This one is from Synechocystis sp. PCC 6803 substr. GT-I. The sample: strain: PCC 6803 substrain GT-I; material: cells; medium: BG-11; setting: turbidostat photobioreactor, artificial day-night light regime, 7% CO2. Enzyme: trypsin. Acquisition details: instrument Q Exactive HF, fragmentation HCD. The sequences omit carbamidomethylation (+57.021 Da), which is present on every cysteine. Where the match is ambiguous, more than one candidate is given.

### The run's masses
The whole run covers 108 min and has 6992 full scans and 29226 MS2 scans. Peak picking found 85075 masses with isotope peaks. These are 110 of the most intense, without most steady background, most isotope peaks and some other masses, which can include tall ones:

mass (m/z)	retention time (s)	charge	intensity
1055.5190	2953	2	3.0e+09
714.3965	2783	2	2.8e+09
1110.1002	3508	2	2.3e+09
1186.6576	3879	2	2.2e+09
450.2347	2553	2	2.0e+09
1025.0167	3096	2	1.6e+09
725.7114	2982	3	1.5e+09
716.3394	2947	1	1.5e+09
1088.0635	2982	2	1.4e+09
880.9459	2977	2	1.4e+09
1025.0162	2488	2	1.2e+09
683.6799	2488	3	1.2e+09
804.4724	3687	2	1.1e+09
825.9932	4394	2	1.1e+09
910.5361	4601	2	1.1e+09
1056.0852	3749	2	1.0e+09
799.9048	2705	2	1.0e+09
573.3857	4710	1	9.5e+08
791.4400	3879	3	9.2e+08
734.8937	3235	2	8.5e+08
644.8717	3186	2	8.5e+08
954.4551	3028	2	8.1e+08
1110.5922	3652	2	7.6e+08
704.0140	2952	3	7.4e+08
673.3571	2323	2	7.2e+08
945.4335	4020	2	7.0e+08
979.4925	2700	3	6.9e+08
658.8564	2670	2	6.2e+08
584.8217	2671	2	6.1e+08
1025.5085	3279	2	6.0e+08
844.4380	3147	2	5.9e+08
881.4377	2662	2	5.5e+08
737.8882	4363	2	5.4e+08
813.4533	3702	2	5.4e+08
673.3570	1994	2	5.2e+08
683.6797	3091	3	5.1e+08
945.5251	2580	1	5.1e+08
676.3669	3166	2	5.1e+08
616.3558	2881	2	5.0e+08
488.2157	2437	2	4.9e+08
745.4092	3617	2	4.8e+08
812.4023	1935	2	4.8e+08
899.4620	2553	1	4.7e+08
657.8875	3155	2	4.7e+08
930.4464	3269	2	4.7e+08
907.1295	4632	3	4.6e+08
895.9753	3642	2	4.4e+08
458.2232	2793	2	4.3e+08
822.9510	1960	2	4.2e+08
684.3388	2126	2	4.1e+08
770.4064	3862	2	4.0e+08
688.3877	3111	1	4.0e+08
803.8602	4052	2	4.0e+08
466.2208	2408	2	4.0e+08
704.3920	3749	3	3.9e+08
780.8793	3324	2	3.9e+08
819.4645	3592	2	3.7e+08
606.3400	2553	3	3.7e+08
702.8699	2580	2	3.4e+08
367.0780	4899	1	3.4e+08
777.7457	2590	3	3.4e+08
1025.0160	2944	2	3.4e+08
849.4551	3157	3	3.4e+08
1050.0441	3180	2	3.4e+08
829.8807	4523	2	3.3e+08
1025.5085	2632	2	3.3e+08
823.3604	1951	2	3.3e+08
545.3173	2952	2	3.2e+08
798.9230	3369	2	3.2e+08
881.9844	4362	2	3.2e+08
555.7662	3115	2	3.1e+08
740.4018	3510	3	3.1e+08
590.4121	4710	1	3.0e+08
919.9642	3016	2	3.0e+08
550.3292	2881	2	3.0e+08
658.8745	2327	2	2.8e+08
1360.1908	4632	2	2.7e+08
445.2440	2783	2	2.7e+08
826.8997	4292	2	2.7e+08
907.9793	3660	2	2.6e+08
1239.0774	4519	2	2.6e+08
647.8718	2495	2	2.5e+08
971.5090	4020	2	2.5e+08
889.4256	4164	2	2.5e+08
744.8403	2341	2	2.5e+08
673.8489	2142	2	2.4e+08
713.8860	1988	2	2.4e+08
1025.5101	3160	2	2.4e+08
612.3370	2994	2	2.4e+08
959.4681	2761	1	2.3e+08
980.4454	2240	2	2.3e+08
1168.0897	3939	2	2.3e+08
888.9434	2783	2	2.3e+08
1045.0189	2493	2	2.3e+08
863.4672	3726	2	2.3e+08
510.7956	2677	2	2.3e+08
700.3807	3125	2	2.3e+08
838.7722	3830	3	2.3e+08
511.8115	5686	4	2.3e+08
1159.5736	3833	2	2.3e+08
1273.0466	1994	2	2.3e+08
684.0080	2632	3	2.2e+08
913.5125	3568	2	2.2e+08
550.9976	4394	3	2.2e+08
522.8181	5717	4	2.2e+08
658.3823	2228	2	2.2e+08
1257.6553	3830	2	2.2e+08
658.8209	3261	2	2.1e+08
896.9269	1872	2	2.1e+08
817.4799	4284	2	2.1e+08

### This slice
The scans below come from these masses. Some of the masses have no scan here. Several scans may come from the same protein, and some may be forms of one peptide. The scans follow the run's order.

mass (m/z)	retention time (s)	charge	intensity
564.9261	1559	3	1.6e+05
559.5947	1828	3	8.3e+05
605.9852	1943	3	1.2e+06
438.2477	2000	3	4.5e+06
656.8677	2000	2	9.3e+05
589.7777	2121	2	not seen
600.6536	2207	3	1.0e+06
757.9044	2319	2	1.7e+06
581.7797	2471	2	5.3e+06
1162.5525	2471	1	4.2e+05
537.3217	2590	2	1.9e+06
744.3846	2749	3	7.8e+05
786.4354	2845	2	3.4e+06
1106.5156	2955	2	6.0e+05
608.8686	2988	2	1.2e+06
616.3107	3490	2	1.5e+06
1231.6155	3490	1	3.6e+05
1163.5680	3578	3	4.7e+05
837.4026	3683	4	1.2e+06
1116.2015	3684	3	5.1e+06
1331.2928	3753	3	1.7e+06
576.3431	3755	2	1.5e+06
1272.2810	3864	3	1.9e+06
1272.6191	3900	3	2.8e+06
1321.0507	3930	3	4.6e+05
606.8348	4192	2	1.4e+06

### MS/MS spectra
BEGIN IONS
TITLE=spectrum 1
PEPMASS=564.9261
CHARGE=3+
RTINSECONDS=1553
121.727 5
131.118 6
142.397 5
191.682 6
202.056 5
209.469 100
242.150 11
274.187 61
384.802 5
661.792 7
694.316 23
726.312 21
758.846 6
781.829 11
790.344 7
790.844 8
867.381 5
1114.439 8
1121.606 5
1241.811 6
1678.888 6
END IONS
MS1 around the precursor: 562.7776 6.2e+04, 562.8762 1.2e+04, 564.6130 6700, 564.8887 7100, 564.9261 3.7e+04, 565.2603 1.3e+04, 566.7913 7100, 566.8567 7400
Explained peaks:
274.187: y2 +VR
661.792: y10²⁺
726.312: y11²⁺ +E
790.344: y12²⁺ +Q
242.150: b2 +IQ
694.316: y11-CH4SO²⁺
781.829: y12-NH3²⁺
790.844: y12²⁺ isotope
Best candidate: IQEWM[Oxidation]EERGEDVR 90%
Source protein: Isoaspartyl peptidase/L-asparaginase (sll0422, P74383)

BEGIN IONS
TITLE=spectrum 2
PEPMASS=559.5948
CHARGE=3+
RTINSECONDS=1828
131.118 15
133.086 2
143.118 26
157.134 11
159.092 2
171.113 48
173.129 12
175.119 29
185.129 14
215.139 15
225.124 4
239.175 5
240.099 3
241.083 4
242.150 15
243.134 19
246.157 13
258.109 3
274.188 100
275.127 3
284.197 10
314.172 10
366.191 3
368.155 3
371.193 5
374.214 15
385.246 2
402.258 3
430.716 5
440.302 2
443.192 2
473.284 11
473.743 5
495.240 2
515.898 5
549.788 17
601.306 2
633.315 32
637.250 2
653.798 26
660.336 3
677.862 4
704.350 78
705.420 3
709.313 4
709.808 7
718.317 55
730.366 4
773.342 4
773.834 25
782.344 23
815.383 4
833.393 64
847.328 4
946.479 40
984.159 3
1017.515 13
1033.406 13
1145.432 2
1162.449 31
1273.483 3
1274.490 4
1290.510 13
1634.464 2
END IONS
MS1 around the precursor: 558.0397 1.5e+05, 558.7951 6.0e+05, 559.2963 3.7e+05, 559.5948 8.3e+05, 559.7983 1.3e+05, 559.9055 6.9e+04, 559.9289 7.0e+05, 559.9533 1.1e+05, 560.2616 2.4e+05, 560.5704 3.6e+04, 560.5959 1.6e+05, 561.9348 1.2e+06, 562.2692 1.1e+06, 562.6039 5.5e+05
Relative to scan 1, the neutral mass is about 15.99 Da lighter. Recurring here: that scan's b2 and y2. Moved by the same mass, divided by the ion's charge: scan 1's y10²⁺ to 653.798, y11²⁺ to 718.317, y12²⁺ to 782.344.
Explained peaks:
175.119: y1 +R
274.188: y2 +V
366.191: y6²⁺
430.716: y7²⁺ +E
495.240: y8²⁺ +E
653.798: y10²⁺ +WM
718.317: y11²⁺ +E
782.344: y12²⁺ +Q
242.150: b2 +IQ
371.193: b3 +E
709.313: y11-H2O²⁺
709.808: y11-NH3²⁺
773.342: y12-H2O²⁺
773.834: y12-NH3²⁺
225.124: b2-NH3
159.092: imm W
Best candidate: IQEWMEERGEDVR 99%
Source protein: Isoaspartyl peptidase/L-asparaginase (sll0422, P74383)
Likely interfering peptide: VALEACVQAR [z=2] - b2 171.113, y2 246.157, b3 284.197, y3 374.214, y4 473.284, y5 633.315, y6 704.350, y7 833.393, y8 946.479, y9 1017.515

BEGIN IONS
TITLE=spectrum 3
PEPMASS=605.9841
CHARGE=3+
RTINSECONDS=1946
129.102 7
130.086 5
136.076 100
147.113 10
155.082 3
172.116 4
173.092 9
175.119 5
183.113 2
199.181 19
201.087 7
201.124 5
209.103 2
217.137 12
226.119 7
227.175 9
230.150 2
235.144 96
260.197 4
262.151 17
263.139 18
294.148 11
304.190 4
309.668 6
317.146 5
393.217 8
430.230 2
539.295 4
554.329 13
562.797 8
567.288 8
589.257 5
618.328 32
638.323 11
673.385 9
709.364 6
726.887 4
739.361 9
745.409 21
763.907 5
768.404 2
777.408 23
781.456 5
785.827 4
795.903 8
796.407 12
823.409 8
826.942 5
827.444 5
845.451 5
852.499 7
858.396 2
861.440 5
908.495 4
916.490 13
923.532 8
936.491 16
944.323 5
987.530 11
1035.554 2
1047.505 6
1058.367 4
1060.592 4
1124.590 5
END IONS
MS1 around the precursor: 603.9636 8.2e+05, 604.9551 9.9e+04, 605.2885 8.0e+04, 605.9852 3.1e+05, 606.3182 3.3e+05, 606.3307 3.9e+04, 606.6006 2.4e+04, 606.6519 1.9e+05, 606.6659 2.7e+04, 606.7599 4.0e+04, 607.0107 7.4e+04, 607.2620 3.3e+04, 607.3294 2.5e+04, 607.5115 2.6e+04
Explained peaks:
147.113: y1 +K
294.148: y2 +M[Oxidation]
393.217: y3 +V
618.328: y5 +PQ
309.668: y5²⁺
845.451: y8 +GGI
916.490: y9 +A
987.530: y10 +A
1124.590: y11 +H
562.797: y11²⁺
726.887: y14²⁺ +TNL
777.408: y15²⁺ +T
826.942: y16²⁺ +V
263.139: b2 +YV
129.102: y1-H2O
130.086: y1-NH3
230.150: y2-CH4SO
554.329: y5-CH4SO
781.456: y8-CH4SO
852.499: y9-CH4SO
923.532: y10-CH4SO
1060.592: y11-CH4SO
745.409: y15-CH4SO²⁺
768.404: y15-H2O²⁺
235.144: a2
183.113: int(VT-H2O)
201.124: int(VT)
209.103: int(HA)
226.119: int(PQ)
317.146: int(TTN)
430.230: int(TTNL)
136.076: imm Y
827.444: y16²⁺ isotope
Best candidate: YVTTNLHAAGGIPQVM[Oxidation]K 99%
Source protein: Dihydroxy-acid dehydratase (ilvD, P74689)

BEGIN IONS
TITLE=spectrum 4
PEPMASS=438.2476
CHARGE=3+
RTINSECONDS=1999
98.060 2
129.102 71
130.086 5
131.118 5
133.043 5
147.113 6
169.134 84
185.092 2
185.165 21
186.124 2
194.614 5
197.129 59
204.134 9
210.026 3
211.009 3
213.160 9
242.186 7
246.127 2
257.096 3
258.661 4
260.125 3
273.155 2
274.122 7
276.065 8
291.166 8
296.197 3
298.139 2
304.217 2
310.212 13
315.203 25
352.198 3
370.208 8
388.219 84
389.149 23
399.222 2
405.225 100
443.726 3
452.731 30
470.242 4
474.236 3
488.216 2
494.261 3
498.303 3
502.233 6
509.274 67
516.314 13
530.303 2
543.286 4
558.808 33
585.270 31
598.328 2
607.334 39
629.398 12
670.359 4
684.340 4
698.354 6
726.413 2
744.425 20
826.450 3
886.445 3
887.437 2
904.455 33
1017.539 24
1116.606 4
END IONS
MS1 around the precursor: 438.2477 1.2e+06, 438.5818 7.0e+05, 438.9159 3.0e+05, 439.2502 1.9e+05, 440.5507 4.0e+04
Explained peaks:
147.113: y1 +K
204.134: y2 +G
291.166: y3 +S
388.219: y4 +P
194.614: y4²⁺
516.314: y5 +K
258.661: y5²⁺
629.398: y6 +L
315.203: y6²⁺
744.425: y7 +D
904.455: y8 +C
452.731: y8²⁺
1017.539: y9 +L
509.274: y9²⁺
1116.606: y10 +V
558.808: y10²⁺
607.334: y11²⁺ +P
405.225: y11³⁺
197.129: b2 +VP
296.197: b3 +V
684.340: b6 +LCD
129.102: y1-H2O
130.086: y1-NH3
186.124: y2-H2O
273.155: y3-H2O
370.208: y4-H2O
498.303: y5-H2O
726.413: y7-H2O
886.445: y8-H2O
887.437: y8-NH3
443.726: y8-H2O²⁺
598.328: y11-H2O²⁺
169.134: a2
185.092: int(PS)
185.165: int(VL-CO)
213.160: int(VL)
242.186: int(LK)
246.127: int(LC-CO)
274.122: int(LC)
276.065: int(CD)
310.212: int(PVL)
389.149: int(LCD)
470.242: int(PVLC)
488.216: int(VLCD)
502.233: int(LCDL)
585.270: int(PVLCD)
698.354: int(PVLCDL)
133.043: imm C(cam)
Best candidate: VPVLCDLKPSGK 99%
Source protein: Dihydroxy-acid dehydratase (ilvD, P74689)

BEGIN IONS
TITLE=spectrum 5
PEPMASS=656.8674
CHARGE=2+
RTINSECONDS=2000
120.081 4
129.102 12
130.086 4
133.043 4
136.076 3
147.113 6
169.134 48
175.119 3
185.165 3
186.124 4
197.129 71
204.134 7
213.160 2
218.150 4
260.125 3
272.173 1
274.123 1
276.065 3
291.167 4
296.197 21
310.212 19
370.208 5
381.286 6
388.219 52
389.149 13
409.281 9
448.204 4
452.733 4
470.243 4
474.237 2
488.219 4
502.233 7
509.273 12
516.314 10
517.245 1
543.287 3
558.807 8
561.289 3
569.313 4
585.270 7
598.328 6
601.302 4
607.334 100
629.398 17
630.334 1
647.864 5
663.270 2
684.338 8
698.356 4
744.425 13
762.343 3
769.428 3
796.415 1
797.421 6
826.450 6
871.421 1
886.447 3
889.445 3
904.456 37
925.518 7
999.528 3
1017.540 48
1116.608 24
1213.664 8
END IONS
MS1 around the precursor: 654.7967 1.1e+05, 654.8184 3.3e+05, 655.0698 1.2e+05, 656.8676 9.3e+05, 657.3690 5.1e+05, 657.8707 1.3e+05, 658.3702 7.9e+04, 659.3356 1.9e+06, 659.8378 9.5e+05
Same neutral mass as scan 4, in a different charge state and at about the same time. The peaks in common include that scan's y7, y8, y8²⁺, y9, y9²⁺, y10, y10²⁺ and y11²⁺.
Explained peaks:
147.113: y1 +K
204.134: y2 +G
291.167: y3 +S
388.219: y4 +P
516.314: y5 +K
629.398: y6 +L
744.425: y7 +D
904.456: y8 +C
452.733: y8²⁺
1017.540: y9 +L
509.273: y9²⁺
1116.608: y10 +V
558.807: y10²⁺
1213.664: y11 +P
607.334: y11²⁺
197.129: b2 +VP
296.197: b3 +V
409.281: b4 +L
569.313: b5 +C
684.338: b6 +D
797.421: b7 +L
925.518: b8 +K
129.102: y1-H2O
130.086: y1-NH3
186.124: y2-H2O
370.208: y4-H2O
886.447: y8-H2O
999.528: y9-H2O
598.328: y11-H2O²⁺
169.134: a2
381.286: a4
769.428: a7
647.864: precursor-H2O²⁺
185.165: int(VL-CO)
213.160: int(VL)
274.123: int(LC)
276.065: int(CD)
310.212: int(PVL)
389.149: int(LCD)
470.243: int(PVLC)
488.219: int(VLCD)
502.233: int(LCDL)
517.245: int(CDLK)
585.270: int(PVLCD)
698.356: int(PVLCDL)
133.043: imm C(cam)
Best candidate: VPVLCDLKPSGK 99%
Source protein: Dihydroxy-acid dehydratase (ilvD, P74689)

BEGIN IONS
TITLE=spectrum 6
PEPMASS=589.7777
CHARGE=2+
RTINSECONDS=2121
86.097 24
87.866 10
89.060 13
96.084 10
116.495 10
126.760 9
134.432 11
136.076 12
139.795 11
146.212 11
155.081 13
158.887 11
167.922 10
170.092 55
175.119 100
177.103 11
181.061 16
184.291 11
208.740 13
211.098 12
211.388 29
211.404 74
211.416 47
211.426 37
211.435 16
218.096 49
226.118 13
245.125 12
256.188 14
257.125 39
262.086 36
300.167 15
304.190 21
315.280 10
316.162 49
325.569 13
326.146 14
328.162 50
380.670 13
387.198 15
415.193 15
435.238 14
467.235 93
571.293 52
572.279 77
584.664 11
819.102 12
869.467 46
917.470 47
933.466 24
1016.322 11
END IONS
Explained peaks:
175.119: y1 +R
933.466: y9
467.235: y9²⁺
869.467: y9-CH4SO
435.238: y9-CH4SO²⁺
218.096: a2
226.118: int(PGA)
86.097: imm L/I
Best candidate: NMPGAM[Oxidation]IAMAR 45%; else NMPGAMIAM[Oxidation]AR 10%; else NM[Oxidation]PGAMIAMAR 5%
The peaks do not settle the modification site.
Source protein: Dihydroxy-acid dehydratase (ilvD, P74689), if the peptide is right

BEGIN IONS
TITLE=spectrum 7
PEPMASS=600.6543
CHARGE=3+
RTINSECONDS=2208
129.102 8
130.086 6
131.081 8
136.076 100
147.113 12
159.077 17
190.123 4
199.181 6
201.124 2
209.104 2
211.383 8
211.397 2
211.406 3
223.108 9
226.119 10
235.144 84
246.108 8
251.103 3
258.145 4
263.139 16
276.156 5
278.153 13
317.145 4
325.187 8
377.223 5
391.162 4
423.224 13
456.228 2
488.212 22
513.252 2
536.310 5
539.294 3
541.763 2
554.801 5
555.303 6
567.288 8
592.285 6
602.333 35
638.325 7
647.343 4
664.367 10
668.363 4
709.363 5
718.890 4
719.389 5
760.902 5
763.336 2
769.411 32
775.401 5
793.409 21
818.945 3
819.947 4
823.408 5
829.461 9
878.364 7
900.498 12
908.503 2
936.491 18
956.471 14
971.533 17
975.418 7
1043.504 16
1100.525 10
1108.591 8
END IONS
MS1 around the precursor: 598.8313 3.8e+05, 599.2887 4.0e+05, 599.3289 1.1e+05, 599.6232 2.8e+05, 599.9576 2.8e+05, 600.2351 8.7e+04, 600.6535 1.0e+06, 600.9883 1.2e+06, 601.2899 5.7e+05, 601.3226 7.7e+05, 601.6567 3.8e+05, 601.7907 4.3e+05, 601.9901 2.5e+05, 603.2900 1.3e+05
Against scan 3, the neutral mass is about 15.99 Da lighter. The peaks in common include scan 3's b2 and y1. Moved by the same mass: that scan's y2 to 278.153, y3 to 377.223, y5 to 602.333, y8 to 829.461, y9 to 900.498.
Explained peaks:
147.113: y1 +K
278.153: y2 +M
377.223: y3 +V
602.333: y5 +PQ
829.461: y8 +GGI
900.498: y9 +A
971.533: y10 +A
1108.591: y11 +H
554.801: y11²⁺
668.363: y13²⁺ +NL
718.890: y14²⁺ +T
769.411: y15²⁺ +T
818.945: y16²⁺ +V
263.139: b2 +YV
129.102: y1-H2O
130.086: y1-NH3
760.902: y15-NH3²⁺
235.144: a2
201.124: int(VT)
209.104: int(HA)
226.119: int(PQ)
317.145: int(TTN)
325.187: int(PQV)
456.228: int(PQVM)
136.076: imm Y
555.303: y11²⁺ isotope
719.389: y14²⁺ isotope
Best candidate: YVTTNLHAAGGIPQVMK 99%
Source protein: Dihydroxy-acid dehydratase (ilvD, P74689)

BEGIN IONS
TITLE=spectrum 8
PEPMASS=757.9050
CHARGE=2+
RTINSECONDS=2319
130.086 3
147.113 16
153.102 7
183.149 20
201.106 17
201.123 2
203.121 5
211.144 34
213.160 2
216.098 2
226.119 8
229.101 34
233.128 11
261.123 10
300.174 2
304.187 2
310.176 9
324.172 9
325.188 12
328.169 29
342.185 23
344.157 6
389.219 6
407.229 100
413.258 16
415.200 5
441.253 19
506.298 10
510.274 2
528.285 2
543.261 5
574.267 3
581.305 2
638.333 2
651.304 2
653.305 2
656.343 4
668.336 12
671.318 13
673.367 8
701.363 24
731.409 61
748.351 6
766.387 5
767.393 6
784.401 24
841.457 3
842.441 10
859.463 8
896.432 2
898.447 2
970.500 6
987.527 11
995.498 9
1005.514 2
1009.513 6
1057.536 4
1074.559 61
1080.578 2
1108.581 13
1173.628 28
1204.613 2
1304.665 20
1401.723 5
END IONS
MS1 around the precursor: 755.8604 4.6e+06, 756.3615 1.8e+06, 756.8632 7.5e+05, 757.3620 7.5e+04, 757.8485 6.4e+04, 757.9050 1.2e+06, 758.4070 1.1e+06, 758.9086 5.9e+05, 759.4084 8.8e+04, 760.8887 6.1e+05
Explained peaks:
147.113: y1 +K
310.176: y2 +Y
407.229: y3 +P
506.298: y4 +V
731.409: y6 +PQ
859.463: y7 +Q
987.527: y8 +Q
1074.559: y9 +S
1173.628: y10 +V
1304.665: y11 +M
1401.723: y12 +P
701.363: y12²⁺
211.144: b2 +LP
342.185: b3 +M
441.253: b4 +V
528.285: b5 +S
656.343: b6 +Q
784.401: b7 +Q
1009.513: b9 +PQ
1108.581: b10 +V
130.086: y1-NH3
389.219: y3-H2O
842.441: y7-NH3
970.500: y8-NH3
1057.536: y9-NH3
324.172: b3-H2O
510.274: b5-H2O
638.333: b6-H2O
766.387: b7-H2O
183.149: a2
413.258: a4
201.106: int(PM-CO)
216.098: int(SQ)
226.119: int(QP)
229.101: int(PM)
233.128: int(PY-CO)
261.123: int(PY)
325.188: int(PQV)
328.169: int(PMV)
344.157: int(SQQ)
415.200: int(PMVS)
543.261: int(PMVSQ)
671.318: int(PMVSQQ)
Best candidate: LPMVSQQPQVPYK 99%
Source protein: Elongation factor G-like protein (sll0830, Q55421)

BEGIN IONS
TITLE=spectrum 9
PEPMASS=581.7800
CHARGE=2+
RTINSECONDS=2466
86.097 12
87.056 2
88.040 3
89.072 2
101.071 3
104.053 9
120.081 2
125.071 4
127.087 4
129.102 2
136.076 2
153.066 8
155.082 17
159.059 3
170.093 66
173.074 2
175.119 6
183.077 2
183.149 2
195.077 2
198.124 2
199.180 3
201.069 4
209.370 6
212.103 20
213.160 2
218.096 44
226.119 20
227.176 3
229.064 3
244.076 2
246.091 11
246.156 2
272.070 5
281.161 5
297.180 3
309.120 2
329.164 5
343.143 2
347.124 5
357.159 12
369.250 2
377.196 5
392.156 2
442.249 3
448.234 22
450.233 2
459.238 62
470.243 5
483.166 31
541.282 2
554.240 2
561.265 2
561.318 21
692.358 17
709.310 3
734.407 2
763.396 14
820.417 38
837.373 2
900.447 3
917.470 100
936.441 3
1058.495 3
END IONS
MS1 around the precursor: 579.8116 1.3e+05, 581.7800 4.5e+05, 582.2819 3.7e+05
Explained peaks:
175.119: y1 +R
246.156: y2 +A
377.196: y3 +M
448.234: y4 +A
561.318: y5 +I
281.161: y5²⁺
692.358: y6 +M
763.396: y7 +A
820.417: y8 +G
917.470: y9 +P
459.238: y9²⁺
246.091: b2 +NM
343.143: b3 +P
900.447: y9-NH3
229.064: b2-NH3
87.056: a1
218.096: a2
127.087: int(PG-CO)
155.082: int(PG)
226.119: int(PGA)
357.159: int(MPGA)
470.243: int(PGAMI)
541.282: int(PGAMIA)
86.097: imm L/I
104.053: imm M
Best candidate: NMPGAMIAMAR 99%
Source protein: Dihydroxy-acid dehydratase (ilvD, P74689)

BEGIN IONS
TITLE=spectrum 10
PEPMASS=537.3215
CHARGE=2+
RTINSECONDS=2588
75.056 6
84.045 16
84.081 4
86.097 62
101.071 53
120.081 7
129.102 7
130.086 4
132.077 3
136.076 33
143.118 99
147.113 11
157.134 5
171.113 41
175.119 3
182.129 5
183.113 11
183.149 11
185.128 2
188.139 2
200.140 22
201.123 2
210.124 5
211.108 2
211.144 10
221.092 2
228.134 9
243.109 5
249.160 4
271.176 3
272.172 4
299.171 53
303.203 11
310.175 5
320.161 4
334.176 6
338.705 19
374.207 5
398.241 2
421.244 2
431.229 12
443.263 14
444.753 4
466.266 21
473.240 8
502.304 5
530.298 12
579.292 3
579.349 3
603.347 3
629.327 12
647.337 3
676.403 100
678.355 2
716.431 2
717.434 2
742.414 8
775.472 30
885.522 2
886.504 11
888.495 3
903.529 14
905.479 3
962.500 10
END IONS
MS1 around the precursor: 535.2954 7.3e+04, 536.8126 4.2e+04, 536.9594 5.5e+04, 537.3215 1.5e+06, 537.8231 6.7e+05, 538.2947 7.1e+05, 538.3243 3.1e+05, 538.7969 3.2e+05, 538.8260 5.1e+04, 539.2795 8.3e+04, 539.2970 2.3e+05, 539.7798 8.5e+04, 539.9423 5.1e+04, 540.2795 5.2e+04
Explained peaks:
147.113: y1 +K
303.203: y3 +GV
466.266: y4 +Y
579.349: y5 +I
676.403: y6 +P
338.705: y6²⁺
775.472: y7 +V
903.529: y8 +Q
171.113: b2 +GI
299.171: b3 +Q
398.241: b4 +V
129.102: y1-H2O
130.086: y1-NH3
886.504: y8-NH3
143.118: a2
271.176: a3
183.149: int(PI-CO)
200.140: int(QV-CO)
211.144: int(PI)
221.092: int(YG)
228.134: int(QV)
320.161: int(YGV)
334.176: int(IYG)
374.207: int(PIY)
431.229: int(PIYG)
530.298: int(PIYGV)
84.045: imm Q-NH3
84.081: imm K-NH3
86.097: imm L/I
101.071: imm Q
136.076: imm Y
Best candidate: GIQVPIYGVK 99%
Source protein: Ycf45 protein (ycf45, P72964)

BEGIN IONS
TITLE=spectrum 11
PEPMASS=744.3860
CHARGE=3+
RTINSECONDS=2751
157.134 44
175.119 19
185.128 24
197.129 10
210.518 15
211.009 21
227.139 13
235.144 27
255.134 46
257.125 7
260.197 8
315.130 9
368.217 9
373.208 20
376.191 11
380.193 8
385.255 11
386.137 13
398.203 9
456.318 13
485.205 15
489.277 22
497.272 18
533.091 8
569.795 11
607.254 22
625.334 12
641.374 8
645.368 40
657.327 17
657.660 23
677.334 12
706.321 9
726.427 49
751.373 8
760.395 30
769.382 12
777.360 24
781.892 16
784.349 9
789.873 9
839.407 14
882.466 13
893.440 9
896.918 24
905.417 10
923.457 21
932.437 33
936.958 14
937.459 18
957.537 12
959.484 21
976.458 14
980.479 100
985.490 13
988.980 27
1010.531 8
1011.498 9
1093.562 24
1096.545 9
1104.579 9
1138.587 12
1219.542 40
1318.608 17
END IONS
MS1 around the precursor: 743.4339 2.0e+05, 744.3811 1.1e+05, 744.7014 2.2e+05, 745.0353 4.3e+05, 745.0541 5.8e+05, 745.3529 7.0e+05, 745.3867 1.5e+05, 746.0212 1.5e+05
Explained peaks:
175.119: y1 +R
489.277: y4 +SQV
645.368: y6 +GV
760.395: y7 +D
923.457: y8 +Y
980.479: y9 +G
1093.562: y10 +L
398.203: b5
497.272: b6 +V
625.334: b7 +Q
769.382: b9 +SG
882.466: b10 +L
1010.531: b11 +Q
1138.587: b12 +Q
380.193: b5-H2O
751.373: b9-H2O
Best candidate: PAGTAVQSGLQQLGYDGVSQVR 99%
Source protein: Phosphoribosylformylglycinamidine synthase subunit PurS (purS, Q55842)

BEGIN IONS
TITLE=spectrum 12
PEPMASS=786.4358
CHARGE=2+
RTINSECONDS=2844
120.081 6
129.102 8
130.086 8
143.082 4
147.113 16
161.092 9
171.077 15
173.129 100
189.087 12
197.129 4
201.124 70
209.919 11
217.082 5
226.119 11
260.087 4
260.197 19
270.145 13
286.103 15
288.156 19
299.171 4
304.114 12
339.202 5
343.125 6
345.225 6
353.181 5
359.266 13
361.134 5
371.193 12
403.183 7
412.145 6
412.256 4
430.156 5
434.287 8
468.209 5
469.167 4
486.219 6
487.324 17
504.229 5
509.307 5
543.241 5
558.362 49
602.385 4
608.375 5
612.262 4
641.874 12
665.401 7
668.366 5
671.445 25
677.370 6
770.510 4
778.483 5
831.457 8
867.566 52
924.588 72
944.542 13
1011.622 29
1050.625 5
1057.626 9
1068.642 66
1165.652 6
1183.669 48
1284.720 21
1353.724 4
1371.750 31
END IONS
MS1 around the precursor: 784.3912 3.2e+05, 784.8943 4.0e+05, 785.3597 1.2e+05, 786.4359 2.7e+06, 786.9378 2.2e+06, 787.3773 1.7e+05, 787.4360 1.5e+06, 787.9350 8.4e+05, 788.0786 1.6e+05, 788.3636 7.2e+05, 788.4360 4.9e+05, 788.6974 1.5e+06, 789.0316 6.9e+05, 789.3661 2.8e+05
Explained peaks:
147.113: y1 +K
260.197: y2 +L
359.266: y3 +V
487.324: y4 +Q
558.362: y5 +A
671.445: y6 +I
770.510: y7 +V
867.566: y8 +P
434.287: y8²⁺
924.588: y9 +G
1011.622: y10 +S
1068.642: y11 +G
1183.669: y12 +D
1284.720: y13 +T
1371.750: y14 +S
201.124: b2 +SL
288.156: b3 +S
504.229: b5 +TD
129.102: y1-H2O
130.086: y1-NH3
1050.625: y11-H2O
1165.652: y12-H2O
677.370: y14-H2O²⁺
270.145: b3-H2O
371.193: b4-H2O
486.219: b5-H2O
543.241: b6-H2O
173.129: a2
161.092: int(ST-CO)
171.077: int(ST-H2O)
189.087: int(ST)
197.129: int(PV)
217.082: int(TD)
260.087: int(DGS)
286.103: int(STD-H2O)
299.171: int(AQV)
304.114: int(STD)
361.134: int(STDG)
412.256: int(VIAQ)
509.307: int(PVIAQ)
608.375: int(PVIAQV)
Best candidate: SLSTDGSGPVIAQVLK 99%
Source protein: Elongation factor G-like protein (sll0830, Q55421)
Likely interfering peptide: FGSPQIINDGITIAK [z=2] - y6 602.385, y8 831.457, y9 944.542, y10 1057.626

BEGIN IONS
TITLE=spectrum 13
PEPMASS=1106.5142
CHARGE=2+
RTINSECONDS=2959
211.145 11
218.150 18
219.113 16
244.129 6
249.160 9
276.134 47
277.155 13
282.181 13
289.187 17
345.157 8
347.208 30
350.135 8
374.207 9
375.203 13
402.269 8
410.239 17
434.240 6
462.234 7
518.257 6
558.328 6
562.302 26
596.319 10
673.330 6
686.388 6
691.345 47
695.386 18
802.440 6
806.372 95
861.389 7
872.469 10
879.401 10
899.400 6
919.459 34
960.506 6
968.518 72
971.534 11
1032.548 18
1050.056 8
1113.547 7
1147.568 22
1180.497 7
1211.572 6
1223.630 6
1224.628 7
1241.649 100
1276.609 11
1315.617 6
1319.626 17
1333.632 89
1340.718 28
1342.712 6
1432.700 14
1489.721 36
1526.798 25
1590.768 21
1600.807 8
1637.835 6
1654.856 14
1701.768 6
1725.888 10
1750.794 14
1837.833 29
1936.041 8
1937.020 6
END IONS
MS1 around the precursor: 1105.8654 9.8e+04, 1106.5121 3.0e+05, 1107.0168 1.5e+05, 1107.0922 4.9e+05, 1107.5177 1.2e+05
Explained peaks:
218.150: y2 +AK
289.187: y3 +A
402.269: y4 +L
562.302: y5 +C
691.345: y6 +E
806.372: y7 +N[Deamidated]
919.459: y8 +I
1032.548: y9 +I
1147.568: y10 +D
1276.609: y11 +E
1333.632: y12 +G
1432.700: y13 +V
1489.721: y14 +G
1590.768: y15 +T
1750.794: y16 +C
1837.833: y17 +S
219.113: b2 +FA
276.134: b3 +G
375.203: b4 +V
462.234: b5 +S
879.401: b9
1180.497: b12 +GED
673.330: y6-H2O
1315.617: y12-H2O
861.389: b9-H2O
347.208: a4
434.240: a5
244.129: int(GVS)
345.157: int(CLA)
Best candidate: FAGVSCTGVGEDIIN[Deamidated]ECLAAK 99%
Source protein: Isoaspartyl peptidase/L-asparaginase (sll0422, P74383)

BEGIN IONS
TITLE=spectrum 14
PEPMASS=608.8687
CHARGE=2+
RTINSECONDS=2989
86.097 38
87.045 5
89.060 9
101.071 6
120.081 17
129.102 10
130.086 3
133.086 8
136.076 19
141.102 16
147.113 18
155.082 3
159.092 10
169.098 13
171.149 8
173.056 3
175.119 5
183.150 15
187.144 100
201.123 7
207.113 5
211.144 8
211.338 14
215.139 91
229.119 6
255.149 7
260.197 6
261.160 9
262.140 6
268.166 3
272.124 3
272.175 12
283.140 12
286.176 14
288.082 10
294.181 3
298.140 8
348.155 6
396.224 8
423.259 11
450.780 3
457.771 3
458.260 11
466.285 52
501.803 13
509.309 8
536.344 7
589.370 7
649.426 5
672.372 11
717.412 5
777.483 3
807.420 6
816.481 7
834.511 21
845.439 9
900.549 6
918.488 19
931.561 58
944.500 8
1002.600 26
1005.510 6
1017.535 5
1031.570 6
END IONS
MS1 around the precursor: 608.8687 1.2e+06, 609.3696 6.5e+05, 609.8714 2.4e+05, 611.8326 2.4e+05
Explained peaks:
147.113: y1 +K
260.197: y2 +L
423.259: y3 +Y
536.344: y4 +L
649.426: y5 +L
777.483: y6 +Q
834.511: y7 +G
931.561: y8 +P
466.285: y8²⁺
1002.600: y9 +A
501.803: y9²⁺
215.139: b2 +TL
286.176: b3 +A
129.102: y1-H2O
130.086: y1-NH3
457.771: y8-NH3²⁺
268.166: b3-H2O
187.144: a2
141.102: int(AP-CO)
155.082: int(PG)
169.098: int(AP)
283.140: int(PGQ)
396.224: int(PGQL)
509.309: int(PGQLL)
672.372: int(PGQLLY)
86.097: imm L/I
101.071: imm Q
136.076: imm Y
Best candidate: TLAPGQLLYLK 99%
Source protein: Antiviral protein (ski2, P74686)

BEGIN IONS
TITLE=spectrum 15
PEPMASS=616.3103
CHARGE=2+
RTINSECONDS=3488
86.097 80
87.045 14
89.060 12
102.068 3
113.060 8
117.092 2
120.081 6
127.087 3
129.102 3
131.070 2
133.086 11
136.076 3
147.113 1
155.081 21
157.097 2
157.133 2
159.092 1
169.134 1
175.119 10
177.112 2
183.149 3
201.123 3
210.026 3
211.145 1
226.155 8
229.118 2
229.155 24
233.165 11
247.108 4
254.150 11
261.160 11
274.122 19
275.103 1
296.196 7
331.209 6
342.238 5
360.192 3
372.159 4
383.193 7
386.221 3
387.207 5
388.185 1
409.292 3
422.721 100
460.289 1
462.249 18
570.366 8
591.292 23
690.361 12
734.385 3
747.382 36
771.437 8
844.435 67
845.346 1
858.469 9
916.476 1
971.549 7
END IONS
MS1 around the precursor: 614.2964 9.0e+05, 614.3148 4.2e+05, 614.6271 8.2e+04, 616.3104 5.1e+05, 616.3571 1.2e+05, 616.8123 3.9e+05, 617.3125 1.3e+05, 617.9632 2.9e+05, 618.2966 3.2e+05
Explained peaks:
175.119: y1 +R
331.209: y3 +GV
462.249: y4 +M
591.292: y5 +E
690.361: y6 +V
747.382: y7 +G
844.435: y8 +P
422.721: y8²⁺
275.103: b2 +[Gln->pyro-Glu]-QY
388.185: b3 +I
247.108: a2
360.192: a3
127.087: int(PG-CO)
129.102: int(GV-CO)
155.081: int(PG)
157.097: int(GV)
183.149: int(IP-CO)
201.123: int(VE-CO)
211.145: int(IP)
229.118: int(VE)
254.150: int(PGV)
383.193: int(PGVE)
86.097: imm L/I
136.076: imm Y
Best candidate: [Gln->pyro-Glu]-QYIPGVEMGVR 99%
Source protein: Elongation factor G-like protein (sll0830, Q55421)

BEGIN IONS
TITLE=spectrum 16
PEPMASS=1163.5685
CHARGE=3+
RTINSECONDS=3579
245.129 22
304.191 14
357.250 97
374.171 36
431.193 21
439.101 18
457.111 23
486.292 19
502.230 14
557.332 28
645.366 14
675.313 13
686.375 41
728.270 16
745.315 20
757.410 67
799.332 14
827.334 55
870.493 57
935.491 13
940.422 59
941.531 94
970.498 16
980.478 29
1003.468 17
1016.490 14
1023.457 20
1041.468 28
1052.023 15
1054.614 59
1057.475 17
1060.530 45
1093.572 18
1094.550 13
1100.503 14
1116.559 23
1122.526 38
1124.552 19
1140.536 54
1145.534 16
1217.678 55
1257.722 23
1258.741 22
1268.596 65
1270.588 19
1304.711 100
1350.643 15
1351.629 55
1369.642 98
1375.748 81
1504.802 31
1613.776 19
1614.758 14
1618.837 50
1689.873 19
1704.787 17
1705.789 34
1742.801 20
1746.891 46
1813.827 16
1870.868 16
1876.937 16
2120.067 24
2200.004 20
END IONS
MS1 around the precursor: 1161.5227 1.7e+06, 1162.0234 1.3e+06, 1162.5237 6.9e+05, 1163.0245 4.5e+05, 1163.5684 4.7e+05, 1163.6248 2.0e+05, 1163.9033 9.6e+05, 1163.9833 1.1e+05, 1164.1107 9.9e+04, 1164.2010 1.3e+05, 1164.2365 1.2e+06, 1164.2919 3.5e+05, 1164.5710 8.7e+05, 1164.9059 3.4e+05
Explained peaks:
357.250: y3 +PLK
486.292: y4 +E
557.332: y5 +A
686.375: y6 +E
757.410: y7 +A
870.493: y8 +L
941.531: y9 +A
1054.614: y10 +L
1217.678: y11 +Y
1304.711: y12 +S
1375.748: y13 +A
1504.802: y14 +E
1618.837: y15 +N
1689.873: y16 +A
1746.891: y17 +G
2120.067: y20 +PFE
1060.530: y20²⁺
728.270: b7
827.334: b8 +V
940.422: b9 +I
1041.468: b10 +T
1140.536: b11 +V
1268.596: b12 +Q
1369.642: b13 +T
1613.776: b15 +PF
1742.801: b16 +E
1870.868: b18 +GA
1057.475: b20²⁺ +NE
1052.023: y20-NH3²⁺
1023.457: b10-H2O
1122.526: b11-H2O
1351.629: b13-H2O
245.129: int(PF)
374.171: int(PFE)
431.193: int(PFEG)
502.230: int(PFEGA)
Best candidate: GMDTEGHVITVQTPFEGANEASYLALAEAEPLK 99%
Source protein: Antiviral protein (ski2, P74686)

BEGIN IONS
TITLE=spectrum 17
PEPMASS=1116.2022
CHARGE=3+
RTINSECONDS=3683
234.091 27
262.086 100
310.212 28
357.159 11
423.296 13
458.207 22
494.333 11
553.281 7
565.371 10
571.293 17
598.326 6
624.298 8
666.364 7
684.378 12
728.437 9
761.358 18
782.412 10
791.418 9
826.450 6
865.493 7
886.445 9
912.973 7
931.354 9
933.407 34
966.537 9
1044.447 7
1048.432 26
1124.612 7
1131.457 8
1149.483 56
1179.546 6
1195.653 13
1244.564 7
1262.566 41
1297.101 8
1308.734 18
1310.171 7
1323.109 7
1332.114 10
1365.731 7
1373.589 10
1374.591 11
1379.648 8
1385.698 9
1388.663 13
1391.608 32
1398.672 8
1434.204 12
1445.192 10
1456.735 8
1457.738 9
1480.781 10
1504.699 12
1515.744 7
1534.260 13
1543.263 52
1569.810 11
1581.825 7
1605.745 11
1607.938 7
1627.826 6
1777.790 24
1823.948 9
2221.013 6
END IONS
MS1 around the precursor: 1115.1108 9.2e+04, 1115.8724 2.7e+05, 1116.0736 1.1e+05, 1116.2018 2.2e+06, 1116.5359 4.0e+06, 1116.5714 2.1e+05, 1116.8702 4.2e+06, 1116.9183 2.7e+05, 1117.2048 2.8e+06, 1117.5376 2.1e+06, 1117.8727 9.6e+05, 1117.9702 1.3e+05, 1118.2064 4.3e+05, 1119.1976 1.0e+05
Explained peaks:
624.298: y6
761.358: y7 +H
933.407: y9 +GD
1048.432: y10 +D
1149.483: y11 +T
1262.566: y12 +L
1391.608: y13 +E
1504.699: y14 +L
1605.745: y15 +T
1777.790: y17 +GD
2221.013: y22
1179.546: y23²⁺ +H
1332.114: y26²⁺ +AAY
1388.663: y27²⁺ +L
1445.192: y28²⁺ +L
1543.263: y30²⁺ +PV
262.086: b2 +TC
458.207: b4 +PV
571.293: b5 +L
684.378: b6 +L
826.450: b8 +AA
1385.698: b13
1456.735: b14 +A
1569.810: b15 +I
1244.564: y12-H2O
1373.589: y13-H2O
1374.591: y13-NH3
1323.109: y26-H2O²⁺
1379.648: y27-H2O²⁺
1534.260: y30-H2O²⁺
553.281: b5-H2O
666.364: b6-H2O
234.091: a2
310.212: int(PVL)
357.159: int(CPV)
423.296: int(PVLL)
494.333: int(PVLLA)
565.371: int(PVLLAA)
1457.738: b14 isotope
Best candidate: TCPVLLAAYHTGTAIGDTLELTDGDHYGNASI 99%
Source protein: Isoaspartyl peptidase/L-asparaginase (sll0422, P74383)

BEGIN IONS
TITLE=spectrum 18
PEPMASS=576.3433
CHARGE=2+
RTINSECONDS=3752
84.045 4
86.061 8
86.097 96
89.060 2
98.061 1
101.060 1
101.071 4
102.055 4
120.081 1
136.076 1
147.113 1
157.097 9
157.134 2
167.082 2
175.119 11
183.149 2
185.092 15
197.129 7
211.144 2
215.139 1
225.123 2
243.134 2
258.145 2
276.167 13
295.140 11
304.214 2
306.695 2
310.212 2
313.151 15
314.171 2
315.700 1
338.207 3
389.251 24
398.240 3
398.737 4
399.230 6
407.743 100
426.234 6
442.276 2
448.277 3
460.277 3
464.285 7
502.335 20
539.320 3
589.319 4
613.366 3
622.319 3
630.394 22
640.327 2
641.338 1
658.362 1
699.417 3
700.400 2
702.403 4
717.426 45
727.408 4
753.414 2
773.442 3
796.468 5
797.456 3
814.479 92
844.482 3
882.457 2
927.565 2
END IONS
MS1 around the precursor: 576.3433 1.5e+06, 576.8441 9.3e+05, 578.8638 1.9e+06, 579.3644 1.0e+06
Explained peaks:
175.119: y1 +R
276.167: y2 +T
389.251: y3 +L
502.335: y4 +I
630.394: y5 +Q
315.700: y5²⁺
717.426: y6 +S
814.479: y7 +P
407.743: y7²⁺
927.565: y8 +L
464.285: y8²⁺
225.123: b2 +[Gln->pyro-Glu]-QI
338.207: b3 +L
613.366: y5-NH3
306.695: y5-H2O²⁺
699.417: y6-H2O
700.400: y6-NH3
796.468: y7-H2O
797.456: y7-NH3
398.737: y7-H2O²⁺
399.230: y7-NH3²⁺
84.045: a1
197.129: a2
310.212: a3
157.097: int(PS-CO)
167.082: int(PS-H2O)
185.092: int(PS)
215.139: int(LT)
295.140: int(PSQ-H2O)
313.151: int(PSQ)
426.234: int(LPSQ)
539.320: int(PSQIL)
86.097: imm L/I
101.071: imm Q
Best candidate: [Gln->pyro-Glu]-QILPSQILTR 99%
Source protein: Dihydroxy-acid dehydratase (ilvD, P74689)
Likely interfering peptide: IPSTPGSLEAALEALEK [z=3] - y1 147.113, b2 211.144, y4 460.277, y5 589.319, b7 640.327, y6 702.403, b8 753.414, y7 773.442, y8 844.482, b9 882.457

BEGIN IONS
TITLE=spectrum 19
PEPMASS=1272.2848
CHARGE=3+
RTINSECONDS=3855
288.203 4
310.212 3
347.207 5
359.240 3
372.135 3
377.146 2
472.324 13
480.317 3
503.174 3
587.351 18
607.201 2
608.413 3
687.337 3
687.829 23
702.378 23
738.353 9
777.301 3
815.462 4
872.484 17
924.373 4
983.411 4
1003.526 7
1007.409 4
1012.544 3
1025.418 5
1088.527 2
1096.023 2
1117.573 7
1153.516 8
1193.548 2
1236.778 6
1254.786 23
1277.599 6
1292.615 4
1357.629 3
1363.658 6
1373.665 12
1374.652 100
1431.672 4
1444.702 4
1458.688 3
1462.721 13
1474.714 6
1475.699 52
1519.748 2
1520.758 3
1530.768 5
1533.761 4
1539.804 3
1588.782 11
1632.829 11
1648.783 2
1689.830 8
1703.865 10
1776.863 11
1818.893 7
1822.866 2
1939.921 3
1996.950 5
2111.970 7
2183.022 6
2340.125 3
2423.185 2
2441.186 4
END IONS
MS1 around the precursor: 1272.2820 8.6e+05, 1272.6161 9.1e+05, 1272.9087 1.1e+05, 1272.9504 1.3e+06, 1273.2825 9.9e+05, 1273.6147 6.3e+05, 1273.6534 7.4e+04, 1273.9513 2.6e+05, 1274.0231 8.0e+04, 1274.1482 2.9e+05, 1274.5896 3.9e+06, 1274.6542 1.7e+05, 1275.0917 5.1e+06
Explained peaks:
288.203: y2 +LR
359.240: y3 +A
472.324: y4 +L
587.351: y5 +D
702.378: y6 +N[Deamidated]
815.462: y7 +I
872.484: y8 +G
1003.526: y9 +M
1117.573: y10 +N
1277.599: y11 +C
1374.652: y12 +P
687.829: y12²⁺
1475.699: y13 +T
738.353: y13²⁺
1588.782: y14 +I
1689.830: y15 +T
1776.863: y16 +S
1939.921: y17 +Y
1996.950: y18 +G
2111.970: y19 +N[Deamidated]
2183.022: y20 +A
1822.866: y34²⁺
777.301: b8
924.373: b9 +F
1025.418: b10 +T
1153.516: b11 +K
1363.658: b13 +PI
1462.721: b14 +V
1519.748: b15 +G
1632.829: b16 +I
1703.865: b17 +A
1818.893: b18 +N[Deamidated]
2340.125: b23
2441.186: b24 +T
1357.629: y12-NH3
1007.409: b10-H2O
1444.702: b14-H2O
2423.185: b24-H2O
310.212: int(PIV)
372.135: int(PCN)
377.146: int(GFGD)
480.317: int(PIVGI)
503.174: int(PCNM)
1520.758: b15 isotope
Best candidate: AVGFGDDDFTKPIVGIAN[Deamidated]GYSTITPCNMGIN[Deamidated]DLALR 99%
Source protein: Dihydroxy-acid dehydratase (ilvD, P74689)

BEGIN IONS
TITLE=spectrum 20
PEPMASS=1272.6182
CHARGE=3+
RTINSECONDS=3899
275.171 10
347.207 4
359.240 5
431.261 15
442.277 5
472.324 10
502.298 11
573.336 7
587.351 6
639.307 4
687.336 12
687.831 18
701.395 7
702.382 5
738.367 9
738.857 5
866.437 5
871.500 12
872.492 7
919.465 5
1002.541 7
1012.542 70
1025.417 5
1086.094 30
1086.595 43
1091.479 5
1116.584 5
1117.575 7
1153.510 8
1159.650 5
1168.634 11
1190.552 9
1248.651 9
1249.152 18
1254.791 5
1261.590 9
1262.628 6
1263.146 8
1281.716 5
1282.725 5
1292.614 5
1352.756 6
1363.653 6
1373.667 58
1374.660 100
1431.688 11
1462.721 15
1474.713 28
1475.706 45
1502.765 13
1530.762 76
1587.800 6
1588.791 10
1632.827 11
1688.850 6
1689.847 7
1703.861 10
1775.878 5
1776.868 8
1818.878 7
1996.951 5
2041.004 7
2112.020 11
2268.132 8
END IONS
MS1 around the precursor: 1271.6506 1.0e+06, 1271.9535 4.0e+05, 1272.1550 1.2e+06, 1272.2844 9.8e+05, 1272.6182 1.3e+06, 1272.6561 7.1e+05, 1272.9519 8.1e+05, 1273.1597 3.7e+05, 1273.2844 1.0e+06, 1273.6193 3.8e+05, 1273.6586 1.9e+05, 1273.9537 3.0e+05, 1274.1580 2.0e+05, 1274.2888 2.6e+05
Explained peaks:
359.240: y3 +ALR
472.324: y4 +L
587.351: y5 +D
701.395: y6 +N
871.500: y8 +GI
1002.541: y9 +M
1116.584: y10 +N
1373.667: y12 +PC
687.336: y12²⁺
1474.713: y13 +T
1587.800: y14 +I
1688.850: y15 +T
1775.878: y16 +S
1025.417: b10
1153.510: b11 +K
1363.653: b13 +PI
1462.721: b14 +V
1632.827: b16 +GI
1703.861: b17 +A
1818.878: b18 +N[Deamidated]
1374.660: y12 isotope
1475.706: y13 isotope
1588.791: y14 isotope
1689.847: y15 isotope
1776.868: y16 isotope
Best candidate: AVGFGDDDFTKPIVGIAN[Deamidated]GYSTITPCNMGINDLALR picked at isotope +2 90%
Source protein: Dihydroxy-acid dehydratase (ilvD, P74689)

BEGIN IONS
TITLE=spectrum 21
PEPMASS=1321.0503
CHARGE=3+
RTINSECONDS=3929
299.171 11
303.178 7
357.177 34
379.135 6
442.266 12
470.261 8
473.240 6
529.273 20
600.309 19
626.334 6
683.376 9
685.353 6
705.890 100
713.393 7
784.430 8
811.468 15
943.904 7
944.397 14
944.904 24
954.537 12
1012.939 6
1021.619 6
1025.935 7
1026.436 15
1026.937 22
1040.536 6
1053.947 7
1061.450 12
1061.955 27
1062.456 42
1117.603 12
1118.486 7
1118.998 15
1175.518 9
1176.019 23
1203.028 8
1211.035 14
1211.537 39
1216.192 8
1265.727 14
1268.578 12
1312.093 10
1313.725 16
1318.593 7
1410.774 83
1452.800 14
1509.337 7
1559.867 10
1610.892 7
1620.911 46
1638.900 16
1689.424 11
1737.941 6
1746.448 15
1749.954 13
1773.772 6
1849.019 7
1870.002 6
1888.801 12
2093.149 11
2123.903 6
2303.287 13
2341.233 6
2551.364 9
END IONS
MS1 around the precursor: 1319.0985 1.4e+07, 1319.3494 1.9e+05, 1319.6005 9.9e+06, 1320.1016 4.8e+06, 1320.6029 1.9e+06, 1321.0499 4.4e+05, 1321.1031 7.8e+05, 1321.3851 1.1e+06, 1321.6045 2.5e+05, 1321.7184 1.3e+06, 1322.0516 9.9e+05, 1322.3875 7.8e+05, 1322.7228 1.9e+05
Explained peaks:
303.178: y2 +QR
529.273: y4 +PE
600.309: y5 +A
713.393: y6 +I
784.430: y7 +A
954.537: y9 +GL
1117.603: y10 +Y
1313.725: y12 +PV
1410.774: y13 +P
705.890: y13²⁺
1620.911: y15 +PL
1749.954: y16 +E
1849.019: y17 +V
2093.149: y19 +PF
2303.287: y21 +PL
1216.192: y22²⁺ +K
1265.727: y23²⁺ +V
1452.800: y27²⁺
1509.337: y28²⁺ +L
1559.867: y29²⁺ +T
1638.900: y31²⁺ +GT
1689.424: y32²⁺ +T
1746.448: y33²⁺ +N
357.177: b3 +LEN
470.261: b4 +I
685.353: b6 +NT
2341.233: b22
2551.364: b24 +PL
1737.941: y33-NH3²⁺
442.266: a4
473.240: int(PFVE)
683.376: int(PLPFVE)
Best candidate: LENINTGTTLSTADVKPLPFVEPLPPVYGLAIAPEQR 99%
Source protein: Elongation factor G-like protein (sll0830, Q55421)

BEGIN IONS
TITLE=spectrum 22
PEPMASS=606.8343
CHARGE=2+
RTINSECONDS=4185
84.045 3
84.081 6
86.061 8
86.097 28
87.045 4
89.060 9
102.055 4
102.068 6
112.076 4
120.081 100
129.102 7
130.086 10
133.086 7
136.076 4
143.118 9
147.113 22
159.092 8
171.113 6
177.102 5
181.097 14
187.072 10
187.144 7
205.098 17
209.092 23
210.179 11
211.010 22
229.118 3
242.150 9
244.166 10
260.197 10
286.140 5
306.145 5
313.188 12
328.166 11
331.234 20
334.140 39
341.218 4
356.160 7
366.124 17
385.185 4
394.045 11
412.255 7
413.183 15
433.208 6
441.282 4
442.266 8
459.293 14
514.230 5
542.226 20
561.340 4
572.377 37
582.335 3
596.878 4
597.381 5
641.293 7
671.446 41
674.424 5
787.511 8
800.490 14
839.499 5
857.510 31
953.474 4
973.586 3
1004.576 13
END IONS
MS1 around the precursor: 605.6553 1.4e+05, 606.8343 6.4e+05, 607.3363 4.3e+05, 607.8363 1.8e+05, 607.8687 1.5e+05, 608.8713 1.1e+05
Explained peaks:
147.113: y1 +K
260.197: y2 +L
331.234: y3 +A
459.293: y4 +Q
572.377: y5 +L
671.446: y6 +V
800.490: y7 +E
857.510: y8 +G
1004.576: y9 +F
209.092: b2 +[Gln->pyro-Glu]-QP
356.160: b3 +F
413.183: b4 +G
542.226: b5 +E
641.293: b6 +V
953.474: b9 +LQA
129.102: y1-H2O
130.086: y1-NH3
441.282: y4-H2O
442.266: y4-NH3
839.499: y8-H2O
84.045: a1
181.097: a2
328.166: a3
385.185: a4
514.230: a5
177.102: int(FG-CO)
187.072: int(GE)
205.098: int(FG)
229.118: int(EV)
242.150: int(LQ)
286.140: int(GEV)
313.188: int(LQA)
334.140: int(FGE)
341.218: int(VLQ)
412.255: int(VLQA)
433.208: int(FGEV)
84.081: imm K-NH3
86.097: imm L/I
102.055: imm E
120.081: imm F
Best candidate: [Gln->pyro-Glu]-QPFGEVLQALK 99%
Source protein: Elongation factor G-like protein (sll0830, Q55421)

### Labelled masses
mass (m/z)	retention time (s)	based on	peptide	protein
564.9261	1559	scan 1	IQEWM[Oxidation]EERGEDVR	sll0422
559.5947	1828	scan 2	IQEWMEERGEDVR	sll0422
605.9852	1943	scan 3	YVTTNLHAAGGIPQVM[Oxidation]K	ilvD
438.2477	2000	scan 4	VPVLCDLKPSGK	ilvD
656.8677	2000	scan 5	VPVLCDLKPSGK	ilvD
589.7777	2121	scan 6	NMPGAM[Oxidation]IAMAR (only a guess)	ilvD, if the peptide is right
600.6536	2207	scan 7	YVTTNLHAAGGIPQVMK	ilvD
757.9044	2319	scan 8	LPMVSQQPQVPYK	sll0830
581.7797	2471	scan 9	NMPGAMIAMAR	ilvD
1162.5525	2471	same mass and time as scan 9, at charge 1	NMPGAMIAMAR	ilvD
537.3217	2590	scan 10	GIQVPIYGVK	ycf45
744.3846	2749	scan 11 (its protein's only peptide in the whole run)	PAGTAVQSGLQQLGYDGVSQVR	purS (rests on one peptide)
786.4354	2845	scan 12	SLSTDGSGPVIAQVLK	sll0830
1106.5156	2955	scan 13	FAGVSCTGVGEDIIN[Deamidated]ECLAAK	sll0422
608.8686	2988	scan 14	TLAPGQLLYLK	ski2
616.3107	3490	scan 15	[Gln->pyro-Glu]-QYIPGVEMGVR	sll0830
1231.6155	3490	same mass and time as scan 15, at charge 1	[Gln->pyro-Glu]-QYIPGVEMGVR	sll0830
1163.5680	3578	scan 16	GMDTEGHVITVQTPFEGANEASYLALAEAEPLK	ski2
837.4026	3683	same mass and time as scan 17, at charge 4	TCPVLLAAYHTGTAIGDTLELTDGDHYGNASI	sll0422
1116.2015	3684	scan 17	TCPVLLAAYHTGTAIGDTLELTDGDHYGNASI	sll0422
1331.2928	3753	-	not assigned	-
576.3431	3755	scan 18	[Gln->pyro-Glu]-QILPSQILTR	ilvD
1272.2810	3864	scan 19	AVGFGDDDFTKPIVGIAN[Deamidated]GYSTITPCNMGIN[Deamidated]DLALR	ilvD
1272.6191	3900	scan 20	AVGFGDDDFTKPIVGIAN[Deamidated]GYSTITPCNMGINDLALR picked at isotope +2	ilvD
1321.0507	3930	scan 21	LENINTGTTLSTADVKPLPFVEPLPPVYGLAIAPEQR	sll0830
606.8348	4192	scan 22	[Gln->pyro-Glu]-QPFGEVLQALK	sll0830

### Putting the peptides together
- Scans 1, 2, 13 and 17: 3 peptides of Isoaspartyl peptidase/L-asparaginase (sll0422, P74383). These scans cover residues 141-153, 216-236 and 281-312 of its 329 residues.
- Scans 3, 4, 5, 7, 9, 18, 19 and 20: 5 peptides of Dihydroxy-acid dehydratase (ilvD, P74689). These scans cover residues 25-60, 126-136, 246-255 and 301-329 of its 561 residues. Scan 6 may belong here too.
- Scans 8, 12, 15, 21 and 22: 5 peptides of Elongation factor G-like protein (sll0830, Q55421). These scans cover residues 141-151, 286-301, 359-395, 449-461 and 514-524 of its 669 residues.
- Scans 14 and 16: 2 peptides of Antiviral protein (ski2, P74686). These scans cover residues 482-514 and 620-630 of its 1006 residues.